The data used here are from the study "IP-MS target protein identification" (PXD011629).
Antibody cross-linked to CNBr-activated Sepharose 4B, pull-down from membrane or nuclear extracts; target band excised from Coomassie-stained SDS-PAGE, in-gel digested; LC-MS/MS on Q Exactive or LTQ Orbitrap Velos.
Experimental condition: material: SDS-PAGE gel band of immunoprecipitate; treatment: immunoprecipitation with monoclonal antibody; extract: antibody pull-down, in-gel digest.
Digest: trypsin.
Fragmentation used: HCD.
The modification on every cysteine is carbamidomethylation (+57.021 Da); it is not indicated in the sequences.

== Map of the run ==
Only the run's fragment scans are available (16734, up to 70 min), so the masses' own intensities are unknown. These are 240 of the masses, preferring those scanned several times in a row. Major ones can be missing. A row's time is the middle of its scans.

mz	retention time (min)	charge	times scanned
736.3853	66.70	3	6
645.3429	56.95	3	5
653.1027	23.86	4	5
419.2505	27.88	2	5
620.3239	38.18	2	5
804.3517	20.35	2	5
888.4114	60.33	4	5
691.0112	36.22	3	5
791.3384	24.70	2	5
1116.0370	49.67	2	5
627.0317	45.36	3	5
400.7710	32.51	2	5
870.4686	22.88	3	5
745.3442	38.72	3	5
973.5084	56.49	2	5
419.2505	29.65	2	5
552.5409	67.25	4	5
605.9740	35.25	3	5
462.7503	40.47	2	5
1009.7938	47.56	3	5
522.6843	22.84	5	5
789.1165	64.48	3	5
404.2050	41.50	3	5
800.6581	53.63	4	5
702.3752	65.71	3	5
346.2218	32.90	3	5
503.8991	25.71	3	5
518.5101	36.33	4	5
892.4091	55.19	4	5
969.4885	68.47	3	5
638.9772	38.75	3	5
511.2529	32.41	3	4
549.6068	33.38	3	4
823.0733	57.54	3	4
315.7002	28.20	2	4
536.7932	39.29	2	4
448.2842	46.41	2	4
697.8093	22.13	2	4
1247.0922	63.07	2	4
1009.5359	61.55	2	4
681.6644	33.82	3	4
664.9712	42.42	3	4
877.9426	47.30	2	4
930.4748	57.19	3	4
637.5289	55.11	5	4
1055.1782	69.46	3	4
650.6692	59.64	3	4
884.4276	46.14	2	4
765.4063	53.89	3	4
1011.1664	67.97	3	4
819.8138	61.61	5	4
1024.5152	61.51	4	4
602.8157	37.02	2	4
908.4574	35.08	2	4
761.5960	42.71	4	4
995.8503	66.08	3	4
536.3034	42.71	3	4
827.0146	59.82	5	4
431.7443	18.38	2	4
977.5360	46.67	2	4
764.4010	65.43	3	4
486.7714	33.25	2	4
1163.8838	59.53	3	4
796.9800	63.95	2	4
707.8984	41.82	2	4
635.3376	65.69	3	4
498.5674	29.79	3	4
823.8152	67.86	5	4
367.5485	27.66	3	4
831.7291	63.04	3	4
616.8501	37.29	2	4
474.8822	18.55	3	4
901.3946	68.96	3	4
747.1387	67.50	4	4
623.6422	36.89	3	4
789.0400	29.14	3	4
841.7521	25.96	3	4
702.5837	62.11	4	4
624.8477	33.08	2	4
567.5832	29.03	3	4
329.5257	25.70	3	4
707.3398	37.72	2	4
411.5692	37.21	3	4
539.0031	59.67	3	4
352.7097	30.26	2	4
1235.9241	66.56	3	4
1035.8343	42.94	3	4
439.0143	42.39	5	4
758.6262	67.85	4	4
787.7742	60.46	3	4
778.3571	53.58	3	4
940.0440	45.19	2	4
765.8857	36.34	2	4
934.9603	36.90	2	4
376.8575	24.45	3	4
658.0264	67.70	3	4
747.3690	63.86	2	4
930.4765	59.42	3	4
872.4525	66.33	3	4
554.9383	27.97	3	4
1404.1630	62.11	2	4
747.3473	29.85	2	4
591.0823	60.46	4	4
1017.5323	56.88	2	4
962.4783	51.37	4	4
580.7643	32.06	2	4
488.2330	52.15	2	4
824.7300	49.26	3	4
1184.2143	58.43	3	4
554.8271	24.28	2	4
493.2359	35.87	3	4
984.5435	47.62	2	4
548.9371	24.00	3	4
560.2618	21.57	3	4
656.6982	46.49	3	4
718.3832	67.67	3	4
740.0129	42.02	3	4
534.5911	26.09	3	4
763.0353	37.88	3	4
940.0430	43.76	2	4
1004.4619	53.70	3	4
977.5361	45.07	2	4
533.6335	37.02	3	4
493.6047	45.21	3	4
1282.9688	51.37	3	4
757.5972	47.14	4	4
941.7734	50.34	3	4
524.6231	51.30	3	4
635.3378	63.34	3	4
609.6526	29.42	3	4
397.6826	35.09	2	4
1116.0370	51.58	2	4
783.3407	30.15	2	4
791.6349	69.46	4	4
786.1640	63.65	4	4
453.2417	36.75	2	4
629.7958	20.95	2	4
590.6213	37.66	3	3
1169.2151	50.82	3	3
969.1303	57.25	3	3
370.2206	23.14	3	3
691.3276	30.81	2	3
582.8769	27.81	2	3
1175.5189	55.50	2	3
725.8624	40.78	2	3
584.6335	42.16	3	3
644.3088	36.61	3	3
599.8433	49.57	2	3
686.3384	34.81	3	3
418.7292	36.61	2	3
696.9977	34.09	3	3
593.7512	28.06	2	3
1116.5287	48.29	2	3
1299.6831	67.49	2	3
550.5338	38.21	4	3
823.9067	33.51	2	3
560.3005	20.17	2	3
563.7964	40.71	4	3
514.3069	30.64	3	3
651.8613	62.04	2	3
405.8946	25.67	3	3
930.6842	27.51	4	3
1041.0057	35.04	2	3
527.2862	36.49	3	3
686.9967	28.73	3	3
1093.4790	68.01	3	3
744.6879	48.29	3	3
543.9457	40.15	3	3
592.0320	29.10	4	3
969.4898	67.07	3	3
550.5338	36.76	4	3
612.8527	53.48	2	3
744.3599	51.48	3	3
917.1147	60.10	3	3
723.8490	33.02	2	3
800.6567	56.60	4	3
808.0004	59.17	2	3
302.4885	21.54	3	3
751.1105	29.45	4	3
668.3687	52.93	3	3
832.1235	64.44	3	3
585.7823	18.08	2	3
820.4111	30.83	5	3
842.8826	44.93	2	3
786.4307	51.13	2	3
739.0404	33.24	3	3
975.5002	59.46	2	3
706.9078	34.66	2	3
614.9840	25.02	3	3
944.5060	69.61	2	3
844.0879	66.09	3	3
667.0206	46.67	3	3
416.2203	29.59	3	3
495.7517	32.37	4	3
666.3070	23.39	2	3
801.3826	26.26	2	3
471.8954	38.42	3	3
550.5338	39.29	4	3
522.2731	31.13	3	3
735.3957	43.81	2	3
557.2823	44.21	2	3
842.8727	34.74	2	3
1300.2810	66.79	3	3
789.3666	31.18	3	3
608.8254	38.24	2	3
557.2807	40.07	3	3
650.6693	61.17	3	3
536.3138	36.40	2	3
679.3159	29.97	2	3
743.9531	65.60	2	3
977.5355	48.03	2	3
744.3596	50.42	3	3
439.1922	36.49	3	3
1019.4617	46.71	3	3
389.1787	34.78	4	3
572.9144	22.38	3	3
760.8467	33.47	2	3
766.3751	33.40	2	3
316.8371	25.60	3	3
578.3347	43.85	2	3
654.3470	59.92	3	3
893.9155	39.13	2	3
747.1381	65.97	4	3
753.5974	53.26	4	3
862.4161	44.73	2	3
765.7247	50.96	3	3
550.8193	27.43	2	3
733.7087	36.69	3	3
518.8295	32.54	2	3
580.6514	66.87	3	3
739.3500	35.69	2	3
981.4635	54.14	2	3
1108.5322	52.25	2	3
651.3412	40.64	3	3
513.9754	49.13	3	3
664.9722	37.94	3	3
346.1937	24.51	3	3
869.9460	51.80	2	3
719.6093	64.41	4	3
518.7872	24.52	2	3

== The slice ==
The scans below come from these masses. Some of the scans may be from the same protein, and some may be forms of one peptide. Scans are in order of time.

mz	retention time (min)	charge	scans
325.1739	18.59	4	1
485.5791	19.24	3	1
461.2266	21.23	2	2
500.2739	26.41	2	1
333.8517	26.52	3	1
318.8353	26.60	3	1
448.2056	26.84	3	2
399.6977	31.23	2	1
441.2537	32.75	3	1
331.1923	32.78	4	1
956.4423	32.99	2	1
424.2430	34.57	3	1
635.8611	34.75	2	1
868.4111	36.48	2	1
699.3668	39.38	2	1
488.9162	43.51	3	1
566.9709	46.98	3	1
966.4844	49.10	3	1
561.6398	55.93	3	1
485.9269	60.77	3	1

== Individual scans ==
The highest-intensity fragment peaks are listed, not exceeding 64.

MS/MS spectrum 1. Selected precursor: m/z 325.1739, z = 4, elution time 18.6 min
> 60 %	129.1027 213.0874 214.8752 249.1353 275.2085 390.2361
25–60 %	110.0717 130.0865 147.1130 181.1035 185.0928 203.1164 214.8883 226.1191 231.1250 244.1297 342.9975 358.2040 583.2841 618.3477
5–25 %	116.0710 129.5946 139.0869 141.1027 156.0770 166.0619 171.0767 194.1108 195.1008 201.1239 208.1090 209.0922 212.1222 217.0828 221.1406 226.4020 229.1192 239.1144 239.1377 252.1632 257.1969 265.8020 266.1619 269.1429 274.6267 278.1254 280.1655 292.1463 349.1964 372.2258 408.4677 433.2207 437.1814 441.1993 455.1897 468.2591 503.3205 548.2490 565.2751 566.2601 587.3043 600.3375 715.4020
Marked peaks: 147.1130 [y1 +K], 275.2085 [y2 +K], 390.2361 [y3 +D], 503.3205 [y4 +I], 252.1632 [y4²⁺], 618.3477 [y5 +D], 715.4020 [y6 +P], 358.2040 [y6²⁺], 239.1377 [y6³⁺], 266.1619 [b2 +KH], 468.2591 [b4 +TT], 583.2841 [b5 +D], 292.1463 [b5²⁺], 195.1008 [b5³⁺], 129.1027 [y1-H2O], 130.0865 [y1-NH3], 257.1969 [y2-H2O], 129.5946 [y2-NH3²⁺], 372.2258 [y3-H2O], 600.3375 [y5-H2O], 249.1353 [b2-NH3], 349.1964 [b3-H2O], 226.1191 [b4-NH3²⁺], 565.2751 [b5-H2O], 566.2601 [b5-NH3], 185.0928 [internal DP-CO], 201.1239 [internal DI-CO], 213.0874 [internal DP], 217.0828 [internal TD], 229.1192 [internal DI], 239.1144 [internal HT], 244.1297 [internal DK], 441.1993 [internal DPDI], 455.1897 [internal HTTD], 110.0717 [imm(H)]
Best match: KHTTDPDIDKK, firm
From: Serine/threonine-protein kinase RIO1 (RIOK1, Q9BRS2, Homo sapiens)

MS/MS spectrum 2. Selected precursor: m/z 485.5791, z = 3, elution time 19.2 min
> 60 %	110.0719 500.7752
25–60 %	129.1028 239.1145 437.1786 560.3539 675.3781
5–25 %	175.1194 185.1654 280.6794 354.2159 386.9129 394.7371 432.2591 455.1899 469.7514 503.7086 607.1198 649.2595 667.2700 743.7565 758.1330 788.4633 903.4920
Marked peaks: 175.1194 [y1 +R], 432.2591 [y3 +KE], 560.3539 [y4 +K], 280.6794 [y4²⁺], 675.3781 [y5 +D], 788.4633 [y6 +I], 394.7371 [y6²⁺], 903.4920 [y7 +D], 500.7752 [y8²⁺ +P], 239.1145 [b2 +HT], 455.1899 [b4 +TD], 667.2700 [b6 +PD], 437.1786 [b4-H2O], 649.2595 [b6-H2O], 110.0719 [imm(H)]
Best match: HTTDPDIDKKER, firm
From: Serine/threonine-protein kinase RIO1 (RIOK1, Q9BRS2, Homo sapiens)

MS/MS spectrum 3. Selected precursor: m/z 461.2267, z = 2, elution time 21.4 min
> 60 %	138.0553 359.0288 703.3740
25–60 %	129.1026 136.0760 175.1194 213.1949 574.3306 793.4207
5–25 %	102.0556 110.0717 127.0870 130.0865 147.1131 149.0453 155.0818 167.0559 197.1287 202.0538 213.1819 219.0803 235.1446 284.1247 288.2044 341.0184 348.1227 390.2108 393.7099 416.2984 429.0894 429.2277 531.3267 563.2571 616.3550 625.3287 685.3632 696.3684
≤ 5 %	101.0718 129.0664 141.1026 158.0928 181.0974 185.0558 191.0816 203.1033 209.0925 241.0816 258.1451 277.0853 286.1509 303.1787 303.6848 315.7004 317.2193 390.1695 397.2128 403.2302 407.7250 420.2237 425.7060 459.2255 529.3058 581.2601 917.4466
Marked peaks: 175.1194 [y1 +R], 303.1787 [y2 +Q], 390.2108 [y3 +S], 574.3306 [y5 +IA], 703.3740 [y6 +E], 425.7060 [y7²⁺ +M[+15.9949]], 219.0803 [b2 +AM[+15.9949]], 348.1227 [b3 +E], 158.0928 [y1-NH3], 286.1509 [y2-NH3], 685.3632 [y6-H2O], 393.7099 [y7-CH4SO²⁺], 155.0818 [b2-CH4SO], 284.1247 [b3-CH4SO], 429.2277 [precursor-CH4SO²⁺], 390.1695 [internal M[+15.9949]EI], 101.0718 [imm(Q)], 102.0556 [imm(E)]
Best match: AM[+15.9949]EIASQR, firm
From: Serine/threonine-protein kinase RIO1 (RIOK1, Q9BRS2, Homo sapiens)

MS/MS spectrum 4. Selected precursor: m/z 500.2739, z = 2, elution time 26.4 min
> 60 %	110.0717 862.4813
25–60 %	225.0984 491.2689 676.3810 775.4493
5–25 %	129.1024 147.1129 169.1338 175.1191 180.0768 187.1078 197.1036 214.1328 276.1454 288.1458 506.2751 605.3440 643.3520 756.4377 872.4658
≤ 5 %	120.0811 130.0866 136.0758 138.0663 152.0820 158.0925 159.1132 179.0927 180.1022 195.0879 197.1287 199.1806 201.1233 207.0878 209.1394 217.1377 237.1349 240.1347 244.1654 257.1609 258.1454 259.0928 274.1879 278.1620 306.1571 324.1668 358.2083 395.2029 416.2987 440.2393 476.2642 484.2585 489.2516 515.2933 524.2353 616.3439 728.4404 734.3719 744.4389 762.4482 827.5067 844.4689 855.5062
Marked peaks: 175.1191 [y1 +R], 274.1879 [y2 +V], 506.2751 [y4 +MT], 605.3440 [y5 +V], 676.3810 [y6 +A], 775.4493 [y7 +V], 862.4813 [y8 +S], 225.0984 [b2 +HS], 324.1668 [b3 +V], 395.2029 [b4 +A], 158.0925 [y1-NH3], 257.1609 [y2-NH3], 358.2083 [y3-NH3], 489.2516 [y4-NH3], 844.4689 [y8-H2O], 207.0878 [b2-H2O], 306.1571 [b3-H2O], 476.2642 [b5-H2O], 197.1036 [a2], 491.2689 [precursor-H2O²⁺], 159.1132 [internal SV-CO], 187.1078 [internal SV], 201.1233 [internal TV], 240.1347 [internal SVA-H2O], 258.1454 [internal SVA], 110.0717 [imm(H)]
Best match: HSVAVMTVR, firm
From: Serine/threonine-protein kinase RIO1 (RIOK1, Q9BRS2, Homo sapiens)

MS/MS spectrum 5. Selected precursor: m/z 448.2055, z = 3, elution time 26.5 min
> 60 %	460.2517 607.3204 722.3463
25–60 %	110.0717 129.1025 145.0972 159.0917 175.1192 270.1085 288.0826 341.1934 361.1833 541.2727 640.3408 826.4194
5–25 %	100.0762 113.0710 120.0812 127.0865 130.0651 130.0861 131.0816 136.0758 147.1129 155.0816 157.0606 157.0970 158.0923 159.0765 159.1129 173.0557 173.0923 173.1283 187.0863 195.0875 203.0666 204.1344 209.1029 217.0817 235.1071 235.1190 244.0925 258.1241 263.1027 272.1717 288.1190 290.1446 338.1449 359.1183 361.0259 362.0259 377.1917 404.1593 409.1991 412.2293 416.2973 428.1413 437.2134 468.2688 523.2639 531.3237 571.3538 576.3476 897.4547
Marked peaks: nothing assigned
Best match: none found

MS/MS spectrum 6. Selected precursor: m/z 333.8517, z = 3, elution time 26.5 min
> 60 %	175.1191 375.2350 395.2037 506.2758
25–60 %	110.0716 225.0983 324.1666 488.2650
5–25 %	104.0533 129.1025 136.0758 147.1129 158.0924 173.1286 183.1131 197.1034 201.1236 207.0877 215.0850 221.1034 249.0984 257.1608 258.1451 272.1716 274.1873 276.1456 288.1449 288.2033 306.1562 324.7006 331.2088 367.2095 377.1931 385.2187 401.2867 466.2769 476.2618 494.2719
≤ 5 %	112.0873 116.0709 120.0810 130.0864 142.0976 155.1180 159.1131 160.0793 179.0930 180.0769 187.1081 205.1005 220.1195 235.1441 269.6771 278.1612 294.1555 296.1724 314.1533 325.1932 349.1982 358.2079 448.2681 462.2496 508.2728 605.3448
The same neutral mass as scan 4, at another charge and at about the same time. The peaks in common include that scan's b2, b3, b4, y1, y2, y4 and y5.
Marked peaks: 175.1191 [y1 +R], 274.1873 [y2 +V], 375.2350 [y3 +T], 506.2758 [y4 +M], 605.3448 [y5 +V], 225.0983 [b2 +HS], 324.1666 [b3 +V], 395.2037 [b4 +A], 494.2719 [b5 +V], 158.0924 [y1-NH3], 257.1608 [y2-NH3], 358.2079 [y3-NH3], 488.2650 [y4-H2O], 207.0877 [b2-H2O], 306.1562 [b3-H2O], 377.1931 [b4-H2O], 476.2618 [b5-H2O], 197.1034 [a2], 296.1724 [a3], 367.2095 [a4], 466.2769 [a5], 159.1131 [internal SV-CO], 173.1286 [internal TV-CO], 183.1131 [internal TV-H2O], 187.1081 [internal SV], 201.1236 [internal TV], 258.1451 [internal SVA], 104.0533 [imm(M)], 110.0716 [imm(H)], 112.0873 [imm(R-NH3)]
Best match: HSVAVMTVR, firm
From: Serine/threonine-protein kinase RIO1 (RIOK1, Q9BRS2, Homo sapiens)

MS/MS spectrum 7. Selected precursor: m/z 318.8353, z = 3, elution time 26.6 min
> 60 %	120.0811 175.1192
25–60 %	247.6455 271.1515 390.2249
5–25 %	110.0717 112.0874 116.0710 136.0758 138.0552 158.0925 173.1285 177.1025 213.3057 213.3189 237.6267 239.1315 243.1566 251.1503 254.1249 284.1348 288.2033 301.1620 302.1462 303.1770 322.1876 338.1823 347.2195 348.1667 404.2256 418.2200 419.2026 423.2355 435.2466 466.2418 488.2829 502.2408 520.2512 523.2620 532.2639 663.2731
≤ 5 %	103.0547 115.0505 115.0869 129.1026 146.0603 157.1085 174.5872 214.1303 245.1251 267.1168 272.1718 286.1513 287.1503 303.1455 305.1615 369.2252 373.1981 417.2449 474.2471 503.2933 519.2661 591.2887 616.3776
Marked peaks: 175.1192 [y1 +R], 322.1876 [y2 +F], 423.2355 [y3 +T], 214.1303 [b2 +RG], 271.1515 [b3 +G], 418.2200 [b4 +F], 532.2639 [b5 +N], 157.1085 [y1-H2O], 158.0925 [y1-NH3], 305.1615 [y2-NH3], 519.2661 [y4-H2O], 520.2512 [y4-NH3], 254.1249 [b3-NH3], 243.1566 [a3], 390.2249 [a4], 115.0505 [internal GG], 112.0874 [imm(R-NH3)], 120.0811 [imm(F)]
Best match: RGGFNTFR, firm
From: Probable ATP-dependent RNA helicase DDX5 (DDX5, P17844, Homo sapiens)

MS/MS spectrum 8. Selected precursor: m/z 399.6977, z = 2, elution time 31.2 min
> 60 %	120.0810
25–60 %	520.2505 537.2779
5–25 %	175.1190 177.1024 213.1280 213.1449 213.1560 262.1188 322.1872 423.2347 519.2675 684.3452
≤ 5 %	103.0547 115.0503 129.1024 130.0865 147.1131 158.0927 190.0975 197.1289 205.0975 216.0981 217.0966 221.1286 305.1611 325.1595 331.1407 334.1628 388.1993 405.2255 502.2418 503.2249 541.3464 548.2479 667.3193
Relative to scan 7, the neutral mass is about 156.10 Da lighter. Recurring here: scan 7's y1, y2 and y3. Shifted by that mass: that scan's b3 to 115.0503 (b2 here), b4 to 262.1188 (b3 here).
Marked peaks: 175.1190 [y1 +R], 322.1872 [y2 +F], 423.2347 [y3 +T], 537.2779 [y4 +N], 684.3452 [y5 +F], 115.0503 [b2 +GG], 262.1188 [b3 +F], 158.0927 [y1-NH3], 305.1611 [y2-NH3], 405.2255 [y3-H2O], 519.2675 [y4-H2O], 520.2505 [y4-NH3], 667.3193 [y5-NH3], 334.1628 [y5-NH3²⁺], 177.1024 [internal GF-CO], 205.0975 [internal GF], 216.0981 [internal NT], 120.0810 [imm(F)]
Best match: GGFNTFR, firm
From: Probable ATP-dependent RNA helicase DDX5 (DDX5, P17844, Homo sapiens)

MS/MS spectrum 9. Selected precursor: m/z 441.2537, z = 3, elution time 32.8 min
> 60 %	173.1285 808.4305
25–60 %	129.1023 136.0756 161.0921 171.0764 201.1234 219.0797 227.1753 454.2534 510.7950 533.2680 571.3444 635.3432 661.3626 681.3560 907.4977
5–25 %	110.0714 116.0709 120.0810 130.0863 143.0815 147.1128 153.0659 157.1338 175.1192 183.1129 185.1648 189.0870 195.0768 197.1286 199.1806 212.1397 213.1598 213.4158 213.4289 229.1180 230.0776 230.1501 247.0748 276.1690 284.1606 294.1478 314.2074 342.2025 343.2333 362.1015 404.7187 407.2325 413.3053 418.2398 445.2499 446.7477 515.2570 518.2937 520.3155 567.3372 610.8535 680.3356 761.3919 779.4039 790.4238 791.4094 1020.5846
Marked peaks: 147.1128 [y1 +K], 418.2398 [y3 +RD], 533.2680 [y4 +D], 661.3626 [y5 +K], 808.4305 [y6 +F], 404.7187 [y6²⁺], 907.4977 [y7 +V], 454.2534 [y7²⁺], 1020.5846 [y8 +L], 510.7950 [y8²⁺], 567.3372 [y9²⁺ +I], 610.8535 [y10²⁺ +S], 189.0870 [b2 +TS], 129.1023 [y1-H2O], 130.0863 [y1-NH3], 515.2570 [y4-H2O], 790.4238 [y6-H2O], 791.4094 [y6-NH3], 445.2499 [y7-H2O²⁺], 171.0764 [b2-H2O], 284.1606 [b3-H2O], 161.0921 [a2], 173.1285 [internal SI-CO], 183.1129 [internal SI-H2O], 185.1648 [internal LV-CO], 199.1806 [internal IL-CO], 201.1234 [internal SI], 213.1598 [internal LV], 227.1753 [internal IL], 276.1690 [internal FK], 314.2074 [internal SIL], 120.0810 [imm(F)]
Best match: TSILVFKDRDK, firm
From: Serine/threonine-protein kinase RIO1 (RIOK1, Q9BRS2, Homo sapiens)

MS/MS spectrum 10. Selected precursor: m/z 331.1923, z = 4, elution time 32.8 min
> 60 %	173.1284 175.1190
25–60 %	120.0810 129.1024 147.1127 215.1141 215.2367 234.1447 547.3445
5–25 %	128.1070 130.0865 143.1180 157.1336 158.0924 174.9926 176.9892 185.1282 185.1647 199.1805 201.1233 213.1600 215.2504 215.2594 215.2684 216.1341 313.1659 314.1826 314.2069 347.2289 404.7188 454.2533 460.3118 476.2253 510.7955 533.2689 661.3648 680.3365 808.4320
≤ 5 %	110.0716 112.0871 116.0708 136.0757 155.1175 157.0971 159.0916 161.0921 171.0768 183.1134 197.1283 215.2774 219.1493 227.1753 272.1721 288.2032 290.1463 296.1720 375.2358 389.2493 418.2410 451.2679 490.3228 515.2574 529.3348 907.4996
Same neutral mass as scan 9, at another charge and at about the same time. Recurring here: that scan's y3, y4, y5, y6, y6²⁺, y7, y7²⁺ and y8²⁺.
Marked peaks: 147.1127 [y1 +K], 418.2410 [y3 +RD], 533.2689 [y4 +D], 661.3648 [y5 +K], 808.4320 [y6 +F], 404.7188 [y6²⁺], 907.4996 [y7 +V], 454.2533 [y7²⁺], 510.7955 [y8²⁺ +L], 129.1024 [y1-H2O], 130.0865 [y1-NH3], 515.2574 [y4-H2O], 171.0768 [b2-H2O], 161.0921 [a2], 112.0871 [imm(R-NH3)], 120.0810 [imm(F)]
Best match: TSILVFKDRDK, firm
From: Serine/threonine-protein kinase RIO1 (RIOK1, Q9BRS2, Homo sapiens)

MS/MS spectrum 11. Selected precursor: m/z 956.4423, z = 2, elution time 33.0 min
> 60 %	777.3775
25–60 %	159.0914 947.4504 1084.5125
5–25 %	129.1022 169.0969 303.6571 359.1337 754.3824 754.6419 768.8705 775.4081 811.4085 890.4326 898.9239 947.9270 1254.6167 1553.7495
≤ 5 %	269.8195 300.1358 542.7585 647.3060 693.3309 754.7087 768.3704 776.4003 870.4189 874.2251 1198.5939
Marked peaks: 647.3060 [y5], 775.4081 [y6 +K], 890.4326 [y7 +D], 947.4504 [y8 +G], 1084.5125 [y9 +H], 542.7585 [y9²⁺], 1254.6167 [y11 +GI], 693.3309 [y12²⁺ +M], 1553.7495 [y14 +PA], 777.3775 [y14²⁺], 870.4189 [y15²⁺ +W], 898.9239 [y16²⁺ +G], 359.1337 [b3 +DGW], 768.3704 [y14-H2O²⁺], 768.8705 [y14-NH3²⁺], 947.9270 [precursor-NH3²⁺], 169.0969 [internal PA], 300.1358 [internal PAM], 159.0914 [imm(W)]
Best match: DGWPAMGIHGDKSQQER, firm
From: Probable ATP-dependent RNA helicase DDX5 (DDX5, P17844, Homo sapiens)

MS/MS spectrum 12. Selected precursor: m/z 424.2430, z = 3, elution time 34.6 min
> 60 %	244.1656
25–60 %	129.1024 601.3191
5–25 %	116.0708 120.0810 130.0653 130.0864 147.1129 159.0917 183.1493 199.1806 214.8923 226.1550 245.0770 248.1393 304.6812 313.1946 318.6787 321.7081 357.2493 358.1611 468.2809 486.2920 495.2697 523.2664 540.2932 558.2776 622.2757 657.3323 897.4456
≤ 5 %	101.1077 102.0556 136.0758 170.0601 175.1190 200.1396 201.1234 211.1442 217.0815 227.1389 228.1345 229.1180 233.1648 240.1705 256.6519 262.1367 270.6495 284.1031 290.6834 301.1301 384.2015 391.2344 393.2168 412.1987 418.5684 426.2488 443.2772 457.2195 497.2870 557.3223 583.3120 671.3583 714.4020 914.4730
Marked peaks: 147.1129 [y1 +K], 244.1656 [y2 +P], 357.2493 [y3 +L], 486.2920 [y4 +E], 601.3191 [y5 +D], 714.4020 [y6 +L], 129.1024 [b2²⁺ +KK], 443.2772 [b3 +W], 557.3223 [b4 +N], 393.2168 [b6²⁺ +LD], 914.4730 [b7 +E], 130.0864 [y1-NH3], 226.1550 [y2-H2O], 227.1389 [y2-NH3], 468.2809 [y4-H2O], 583.3120 [y5-H2O], 240.1705 [b2-NH3], 426.2488 [b3-NH3], 540.2932 [b4-NH3], 270.6495 [b4-NH3²⁺], 897.4456 [b7-NH3], 101.1077 [a1], 418.5684 [precursor-NH3³⁺], 183.1493 [internal LP-CO], 200.1396 [internal NL-CO], 201.1234 [internal LD-CO], 211.1442 [internal LP], 217.0815 [internal DE-CO], 228.1345 [internal NL], 229.1180 [internal LD], 245.0770 [internal DE], 301.1301 [internal WN], 358.1611 [internal LDE], 102.0556 [imm(E)], 159.0917 [imm(W)]
Best match: KKWNLDELPK, firm
From: Probable ATP-dependent RNA helicase DDX5 (DDX5, P17844, Homo sapiens)

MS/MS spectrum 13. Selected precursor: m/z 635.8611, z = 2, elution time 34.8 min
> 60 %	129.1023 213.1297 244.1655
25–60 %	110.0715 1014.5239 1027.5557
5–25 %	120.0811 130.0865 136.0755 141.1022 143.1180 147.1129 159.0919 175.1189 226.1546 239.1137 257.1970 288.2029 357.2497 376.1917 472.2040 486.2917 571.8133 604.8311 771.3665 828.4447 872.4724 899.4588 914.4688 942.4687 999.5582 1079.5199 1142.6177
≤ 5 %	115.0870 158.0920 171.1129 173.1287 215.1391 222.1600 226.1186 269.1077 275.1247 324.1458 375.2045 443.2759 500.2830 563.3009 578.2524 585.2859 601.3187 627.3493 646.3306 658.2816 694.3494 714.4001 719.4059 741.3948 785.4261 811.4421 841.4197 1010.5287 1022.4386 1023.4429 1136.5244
The same neutral mass as scan 12, at another charge and at about the same time. Recurring here: that scan's b3, b7, y1, y2, y3, y4, y5 and y6.
Marked peaks: 147.1129 [y1 +K], 244.1655 [y2 +P], 357.2497 [y3 +L], 486.2917 [y4 +E], 601.3187 [y5 +D], 714.4001 [y6 +L], 828.4447 [y7 +N], 1014.5239 [y8 +W], 1142.6177 [y9 +K], 571.8133 [y9²⁺], 257.1970 [b2 +KK], 443.2759 [b3 +W], 785.4261 [b6 +NLD], 914.4688 [b7 +E], 1027.5557 [b8 +L], 129.1023 [y1-H2O], 130.0865 [y1-NH3], 226.1546 [y2-H2O], 563.3009 [y9-NH3²⁺], 1010.5287 [b8-NH3], 999.5582 [a8], 627.3493 [precursor-NH3²⁺], 472.2040 [internal NLDE], 159.0919 [imm(W)]
Best match: KKWNLDELPK, firm
From: Probable ATP-dependent RNA helicase DDX5 (DDX5, P17844, Homo sapiens)

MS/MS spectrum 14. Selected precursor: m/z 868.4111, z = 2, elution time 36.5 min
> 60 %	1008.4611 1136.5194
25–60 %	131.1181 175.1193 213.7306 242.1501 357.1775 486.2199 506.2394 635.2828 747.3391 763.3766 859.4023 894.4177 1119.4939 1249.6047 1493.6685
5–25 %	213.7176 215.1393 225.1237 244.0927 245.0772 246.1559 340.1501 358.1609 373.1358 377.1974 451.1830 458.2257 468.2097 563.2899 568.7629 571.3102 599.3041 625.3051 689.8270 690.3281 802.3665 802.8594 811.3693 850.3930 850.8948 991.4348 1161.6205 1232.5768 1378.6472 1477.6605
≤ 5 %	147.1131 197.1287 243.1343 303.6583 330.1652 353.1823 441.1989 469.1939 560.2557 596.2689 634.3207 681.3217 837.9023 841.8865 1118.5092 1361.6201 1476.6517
Marked peaks: 175.1193 [y1 +R], 246.1559 [y2 +A], 377.1974 [y3 +M], 506.2394 [y4 +E], 635.2828 [y5 +E], 763.3766 [y6 +K], 894.4177 [y7 +M], 1008.4611 [y8 +N], 1136.5194 [y9 +Q], 568.7629 [y9²⁺], 1249.6047 [y10 +I], 625.3051 [y10²⁺], 1378.6472 [y11 +E], 689.8270 [y11²⁺], 1493.6685 [y12 +D], 747.3391 [y12²⁺], 811.3693 [y13²⁺ +Q], 242.1501 [b2 +LQ], 357.1775 [b3 +D], 486.2199 [b4 +E], 599.3041 [b5 +I], 991.4348 [y8-NH3], 1118.5092 [y9-H2O], 1119.4939 [y9-NH3], 560.2557 [y9-NH3²⁺], 1232.5768 [y10-NH3], 1361.6201 [y11-NH3], 1476.6517 [y12-NH3], 802.3665 [y13-H2O²⁺], 802.8594 [y13-NH3²⁺], 225.1237 [b2-NH3], 340.1501 [b3-NH3], 468.2097 [b4-H2O], 469.1939 [b4-NH3], 458.2257 [a4], 571.3102 [a5], 859.4023 [precursor-NH3²⁺], 215.1393 [internal EI-CO], 243.1343 [internal EI], 244.0927 [internal QD], 245.0772 [internal DE], 358.1609 [internal DEI], 373.1358 [internal QDE], 690.3281 [y11²⁺ M+1], 1477.6605 [y12-NH3 M+1]
Best match: LQDEIQNMKEEMAR picked at isotope +1, good
From: Vimentin (VIM, P08670, Homo sapiens)

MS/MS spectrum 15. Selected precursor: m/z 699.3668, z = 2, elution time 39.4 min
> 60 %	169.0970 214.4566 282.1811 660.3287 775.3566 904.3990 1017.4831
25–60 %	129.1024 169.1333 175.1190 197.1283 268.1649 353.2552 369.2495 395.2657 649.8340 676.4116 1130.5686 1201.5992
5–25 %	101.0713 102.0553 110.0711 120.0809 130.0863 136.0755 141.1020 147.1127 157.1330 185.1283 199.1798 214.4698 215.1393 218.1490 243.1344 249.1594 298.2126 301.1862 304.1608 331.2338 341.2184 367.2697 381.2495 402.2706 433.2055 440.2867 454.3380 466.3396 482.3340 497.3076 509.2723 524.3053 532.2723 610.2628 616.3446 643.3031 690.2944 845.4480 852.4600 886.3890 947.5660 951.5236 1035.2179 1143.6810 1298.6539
Marked peaks: 175.1190 [y1 +R], 304.1608 [y2 +E], 433.2055 [y3 +E], 532.2723 [y4 +V], 660.3287 [y5 +Q], 775.3566 [y6 +N[+0.9840]], 904.3990 [y7 +E], 1017.4831 [y8 +L], 1130.5686 [y9 +L], 1201.5992 [y10 +A], 1298.6539 [y11 +P], 649.8340 [y11²⁺], 197.1283 [b2 +VP], 268.1649 [b3 +A], 381.2495 [b4 +L], 643.3031 [y5-NH3], 886.3890 [y7-H2O], 169.1333 [a2], 353.2552 [a4], 141.1020 [internal PA-CO], 157.1330 [internal AL-CO], 169.0970 [internal PA], 185.1283 [internal AL], 215.1393 [internal LE-CO], 243.1344 [internal LE], 282.1811 [internal PAL], 298.2126 [internal ALL], 395.2657 [internal PALL], 524.3053 [internal PALLE], 101.0713 [imm(Q)], 102.0553 [imm(E)]
Best match: VPALLEN[+0.9840]QVEER, firm
From: Serine/threonine-protein kinase RIO1 (RIOK1, Q9BRS2, Homo sapiens)

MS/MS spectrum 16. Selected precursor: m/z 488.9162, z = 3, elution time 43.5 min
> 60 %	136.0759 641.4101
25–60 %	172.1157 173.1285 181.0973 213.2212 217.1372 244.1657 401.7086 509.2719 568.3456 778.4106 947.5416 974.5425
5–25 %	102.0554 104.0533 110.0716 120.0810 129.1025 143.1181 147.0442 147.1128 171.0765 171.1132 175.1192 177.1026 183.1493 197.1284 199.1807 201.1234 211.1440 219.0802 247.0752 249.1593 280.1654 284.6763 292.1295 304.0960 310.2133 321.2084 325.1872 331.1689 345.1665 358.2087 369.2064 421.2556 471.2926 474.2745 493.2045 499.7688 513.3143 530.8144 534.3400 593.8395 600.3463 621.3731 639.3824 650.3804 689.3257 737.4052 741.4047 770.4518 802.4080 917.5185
Marked peaks: 147.1128 [y1 +K], 641.4101 [y5], 321.2084 [y5²⁺], 770.4518 [y6 +E], 917.5185 [y7 +F], 974.5425 [y8 +G], 129.1025 [y1-H2O], 217.1372 [a2], 304.0960 [internal DMG], 102.0554 [imm(E)], 104.0533 [imm(M)], 120.0810 [imm(F)]
Best match: MLDMGFEPQIRK, good
From: Probable ATP-dependent RNA helicase DDX5 (DDX5, P17844, Homo sapiens) (or a close relative)
Likely also present: VAPEEHPVLLTEAPLNPK, charge 4, m/z 489.27; its peaks: 171.1132 [b2], 244.1657 [y2], 358.2087 [y3], 471.2926 [y4], 568.3456 [y5], 639.3824 [y6]

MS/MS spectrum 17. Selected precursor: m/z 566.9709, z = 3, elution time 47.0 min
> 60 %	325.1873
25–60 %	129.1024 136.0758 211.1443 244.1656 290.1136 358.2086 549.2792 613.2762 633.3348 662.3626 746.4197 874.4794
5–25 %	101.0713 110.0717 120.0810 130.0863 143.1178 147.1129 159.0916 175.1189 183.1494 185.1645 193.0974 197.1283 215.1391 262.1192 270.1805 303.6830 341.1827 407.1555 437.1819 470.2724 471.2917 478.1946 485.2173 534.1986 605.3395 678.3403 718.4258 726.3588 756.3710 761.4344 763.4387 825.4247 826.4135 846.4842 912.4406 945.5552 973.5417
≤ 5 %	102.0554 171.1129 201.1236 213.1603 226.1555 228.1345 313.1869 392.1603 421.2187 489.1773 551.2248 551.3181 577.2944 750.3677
Marked peaks: 175.1189 [y1 +R], 485.2173 [y3 +YM[+15.9949]], 613.2762 [y4 +Q], 726.3588 [y5 +I], 825.4247 [y6 +V], 470.2724 [b4], 633.3348 [b5 +Y], 746.4197 [b6 +L], 874.4794 [b7 +Q], 973.5417 [b8 +V], 421.2187 [y3-CH4SO], 549.2792 [y4-CH4SO], 662.3626 [y5-CH4SO], 761.4344 [y6-CH4SO], 605.3395 [a5], 718.4258 [a6], 846.4842 [a7], 945.5552 [a8], 101.0713 [imm(Q)], 102.0554 [imm(E)], 136.0758 [imm(Y)]
Best match: ARELYLQVIQYM[+15.9949]R, firm
From: Serine/threonine-protein kinase RIO1 (RIOK1, Q9BRS2, Homo sapiens)

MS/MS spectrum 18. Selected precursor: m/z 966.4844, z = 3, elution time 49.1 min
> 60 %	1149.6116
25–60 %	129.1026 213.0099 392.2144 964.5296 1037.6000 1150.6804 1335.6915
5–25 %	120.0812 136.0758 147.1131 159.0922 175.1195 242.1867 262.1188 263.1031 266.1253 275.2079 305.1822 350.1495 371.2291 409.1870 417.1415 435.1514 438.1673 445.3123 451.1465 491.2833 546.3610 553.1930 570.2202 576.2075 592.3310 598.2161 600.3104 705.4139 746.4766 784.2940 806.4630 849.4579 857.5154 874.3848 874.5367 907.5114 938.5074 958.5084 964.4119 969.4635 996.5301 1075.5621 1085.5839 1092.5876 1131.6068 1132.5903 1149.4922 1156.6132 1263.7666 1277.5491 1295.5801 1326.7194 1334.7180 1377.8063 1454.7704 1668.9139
Marked peaks: 147.1131 [y1 +K], 275.2079 [y2 +K], 445.3123 [y4 +GL], 546.3610 [y5 +T], 746.4766 [y7 +TV], 874.5367 [y8 +Q], 1037.6000 [y9 +Y], 1150.6804 [y10 +L], 1263.7666 [y11 +I], 1377.8063 [y12 +N], 242.1867 [b2 +LK], 371.2291 [b3 +E], 964.4119 [b8], 1149.4922 [b10 +NA], 1277.5491 [b11 +Q], 874.3848 [b15²⁺], 129.1026 [y1-H2O], 857.5154 [y8-NH3], 958.5084 [y17-H2O²⁺], 136.0758 [imm(Y)]
Best match: LKEEDM[+15.9949]AMNAQQDNILYQTVTGLKK, tentative; LKEEDMAM[+15.9949]NAQQDNILYQTVTGLKK, tentative
The site of the modification is ambiguous.
From: Serine/threonine-protein kinase RIO1 (RIOK1, Q9BRS2, Homo sapiens)

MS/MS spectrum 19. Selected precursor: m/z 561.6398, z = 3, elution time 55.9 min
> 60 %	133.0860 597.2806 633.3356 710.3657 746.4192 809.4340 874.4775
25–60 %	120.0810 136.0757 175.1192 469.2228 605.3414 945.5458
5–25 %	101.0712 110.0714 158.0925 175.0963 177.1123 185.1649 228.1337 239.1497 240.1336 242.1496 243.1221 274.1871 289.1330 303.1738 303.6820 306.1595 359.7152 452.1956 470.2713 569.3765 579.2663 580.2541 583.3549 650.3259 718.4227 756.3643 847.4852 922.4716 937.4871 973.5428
Against scan 17, this peptide measures about 15.99 Da lighter. Recurring here: scan 17's b4, b5, b6, b7, b8 and y1. Moved by the same mass: scan 17's y3 to 469.2228, y4 to 597.2806, y5 to 710.3657, y6 to 809.4340.
Marked peaks: 175.1192 [y1 +R], 306.1595 [y2 +M], 469.2228 [y3 +Y], 597.2806 [y4 +Q], 710.3657 [y5 +I], 809.4340 [y6 +V], 937.4871 [y7 +Q], 470.2713 [b4], 633.3356 [b5 +Y], 746.4192 [b6 +L], 874.4775 [b7 +Q], 973.5428 [b8 +V], 158.0925 [y1-NH3], 289.1330 [y2-NH3], 452.1956 [y3-NH3], 579.2663 [y4-H2O], 580.2541 [y4-NH3], 605.3414 [a5], 718.4227 [a6], 945.5458 [a8], 228.1337 [internal QV], 242.1496 [internal LQ], 101.0712 [imm(Q)], 136.0757 [imm(Y)]
Best match: ARELYLQVIQYMR, firm
From: Serine/threonine-protein kinase RIO1 (RIOK1, Q9BRS2, Homo sapiens)

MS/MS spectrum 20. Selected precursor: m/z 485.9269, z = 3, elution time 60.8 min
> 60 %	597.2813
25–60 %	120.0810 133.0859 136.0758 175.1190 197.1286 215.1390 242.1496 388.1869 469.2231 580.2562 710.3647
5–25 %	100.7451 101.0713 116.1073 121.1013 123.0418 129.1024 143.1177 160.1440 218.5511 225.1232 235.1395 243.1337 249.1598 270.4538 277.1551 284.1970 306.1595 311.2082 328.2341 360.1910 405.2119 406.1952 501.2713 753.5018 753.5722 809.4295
Against scan 19, the neutral mass is about 227.14 Da lighter. Recurring here: that scan's y1, y2, y3, y4, y5 and y6. Moved by the same mass: scan 19's b4 to 243.1337 (b2 here), b5 to 406.1952 (b3 here).
Marked peaks: 175.1190 [y1 +R], 306.1595 [y2 +M], 469.2231 [y3 +Y], 597.2813 [y4 +Q], 710.3647 [y5 +I], 809.4295 [y6 +V], 243.1337 [b2 +EL], 406.1952 [b3 +Y], 580.2562 [y4-NH3], 225.1232 [b2-H2O], 388.1869 [b3-H2O], 501.2713 [b4-H2O], 215.1390 [a2], 242.1496 [internal LQ], 249.1598 [internal LY-CO], 277.1551 [internal LY], 405.2119 [internal YLQ], 101.0713 [imm(Q)], 136.0758 [imm(Y)]
Best match: ELYLQVIQYMR, firm
From: Serine/threonine-protein kinase RIO1 (RIOK1, Q9BRS2, Homo sapiens)

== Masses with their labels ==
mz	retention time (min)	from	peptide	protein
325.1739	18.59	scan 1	KHTTDPDIDKK	RIOK1
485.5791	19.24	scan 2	HTTDPDIDKKER	RIOK1
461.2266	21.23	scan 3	AM[+15.9949]EIASQR	RIOK1
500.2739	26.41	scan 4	HSVAVMTVR	RIOK1
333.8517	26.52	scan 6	HSVAVMTVR	RIOK1
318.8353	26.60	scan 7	RGGFNTFR	DDX5
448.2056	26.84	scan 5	unknown	-
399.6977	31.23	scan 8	GGFNTFR	DDX5
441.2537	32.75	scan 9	TSILVFKDRDK	RIOK1
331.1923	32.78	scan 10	TSILVFKDRDK	RIOK1
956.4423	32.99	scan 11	DGWPAMGIHGDKSQQER	DDX5
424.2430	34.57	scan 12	KKWNLDELPK	DDX5
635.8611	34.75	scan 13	KKWNLDELPK	DDX5
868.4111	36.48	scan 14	LQDEIQNMKEEMAR picked at isotope +1	VIM
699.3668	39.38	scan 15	VPALLEN[+0.9840]QVEER	RIOK1
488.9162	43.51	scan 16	MLDMGFEPQIRK	DDX5 (or a close relative)
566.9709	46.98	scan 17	ARELYLQVIQYM[+15.9949]R	RIOK1
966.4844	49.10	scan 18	LKEEDM[+15.9949]AMNAQQDNILYQTVTGLKK (site uncertain)	RIOK1
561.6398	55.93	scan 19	ARELYLQVIQYMR	RIOK1
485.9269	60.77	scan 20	ELYLQVIQYMR	RIOK1

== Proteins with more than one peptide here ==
- Scans 1, 2, 3, 4, 6, 9, 10, 15, 17, 18, 19 and 20: 9 peptides of Serine/threonine-protein kinase RIO1 (RIOK1, Q9BRS2, Homo sapiens). These scans cover residues 212-222, 300-312, 371-379, 402-409, 450-474, 482-493 and 522-534 of its 568 residues.
- Scans 7, 8, 11, 12, 13 and 16: 5 peptides of Probable ATP-dependent RNA helicase DDX5 (DDX5, P17844, Homo sapiens). These scans cover residues 44-53, 253-264, 364-380 and 502-509 of its 614 residues. 1 of the peptides could also come from a close relative.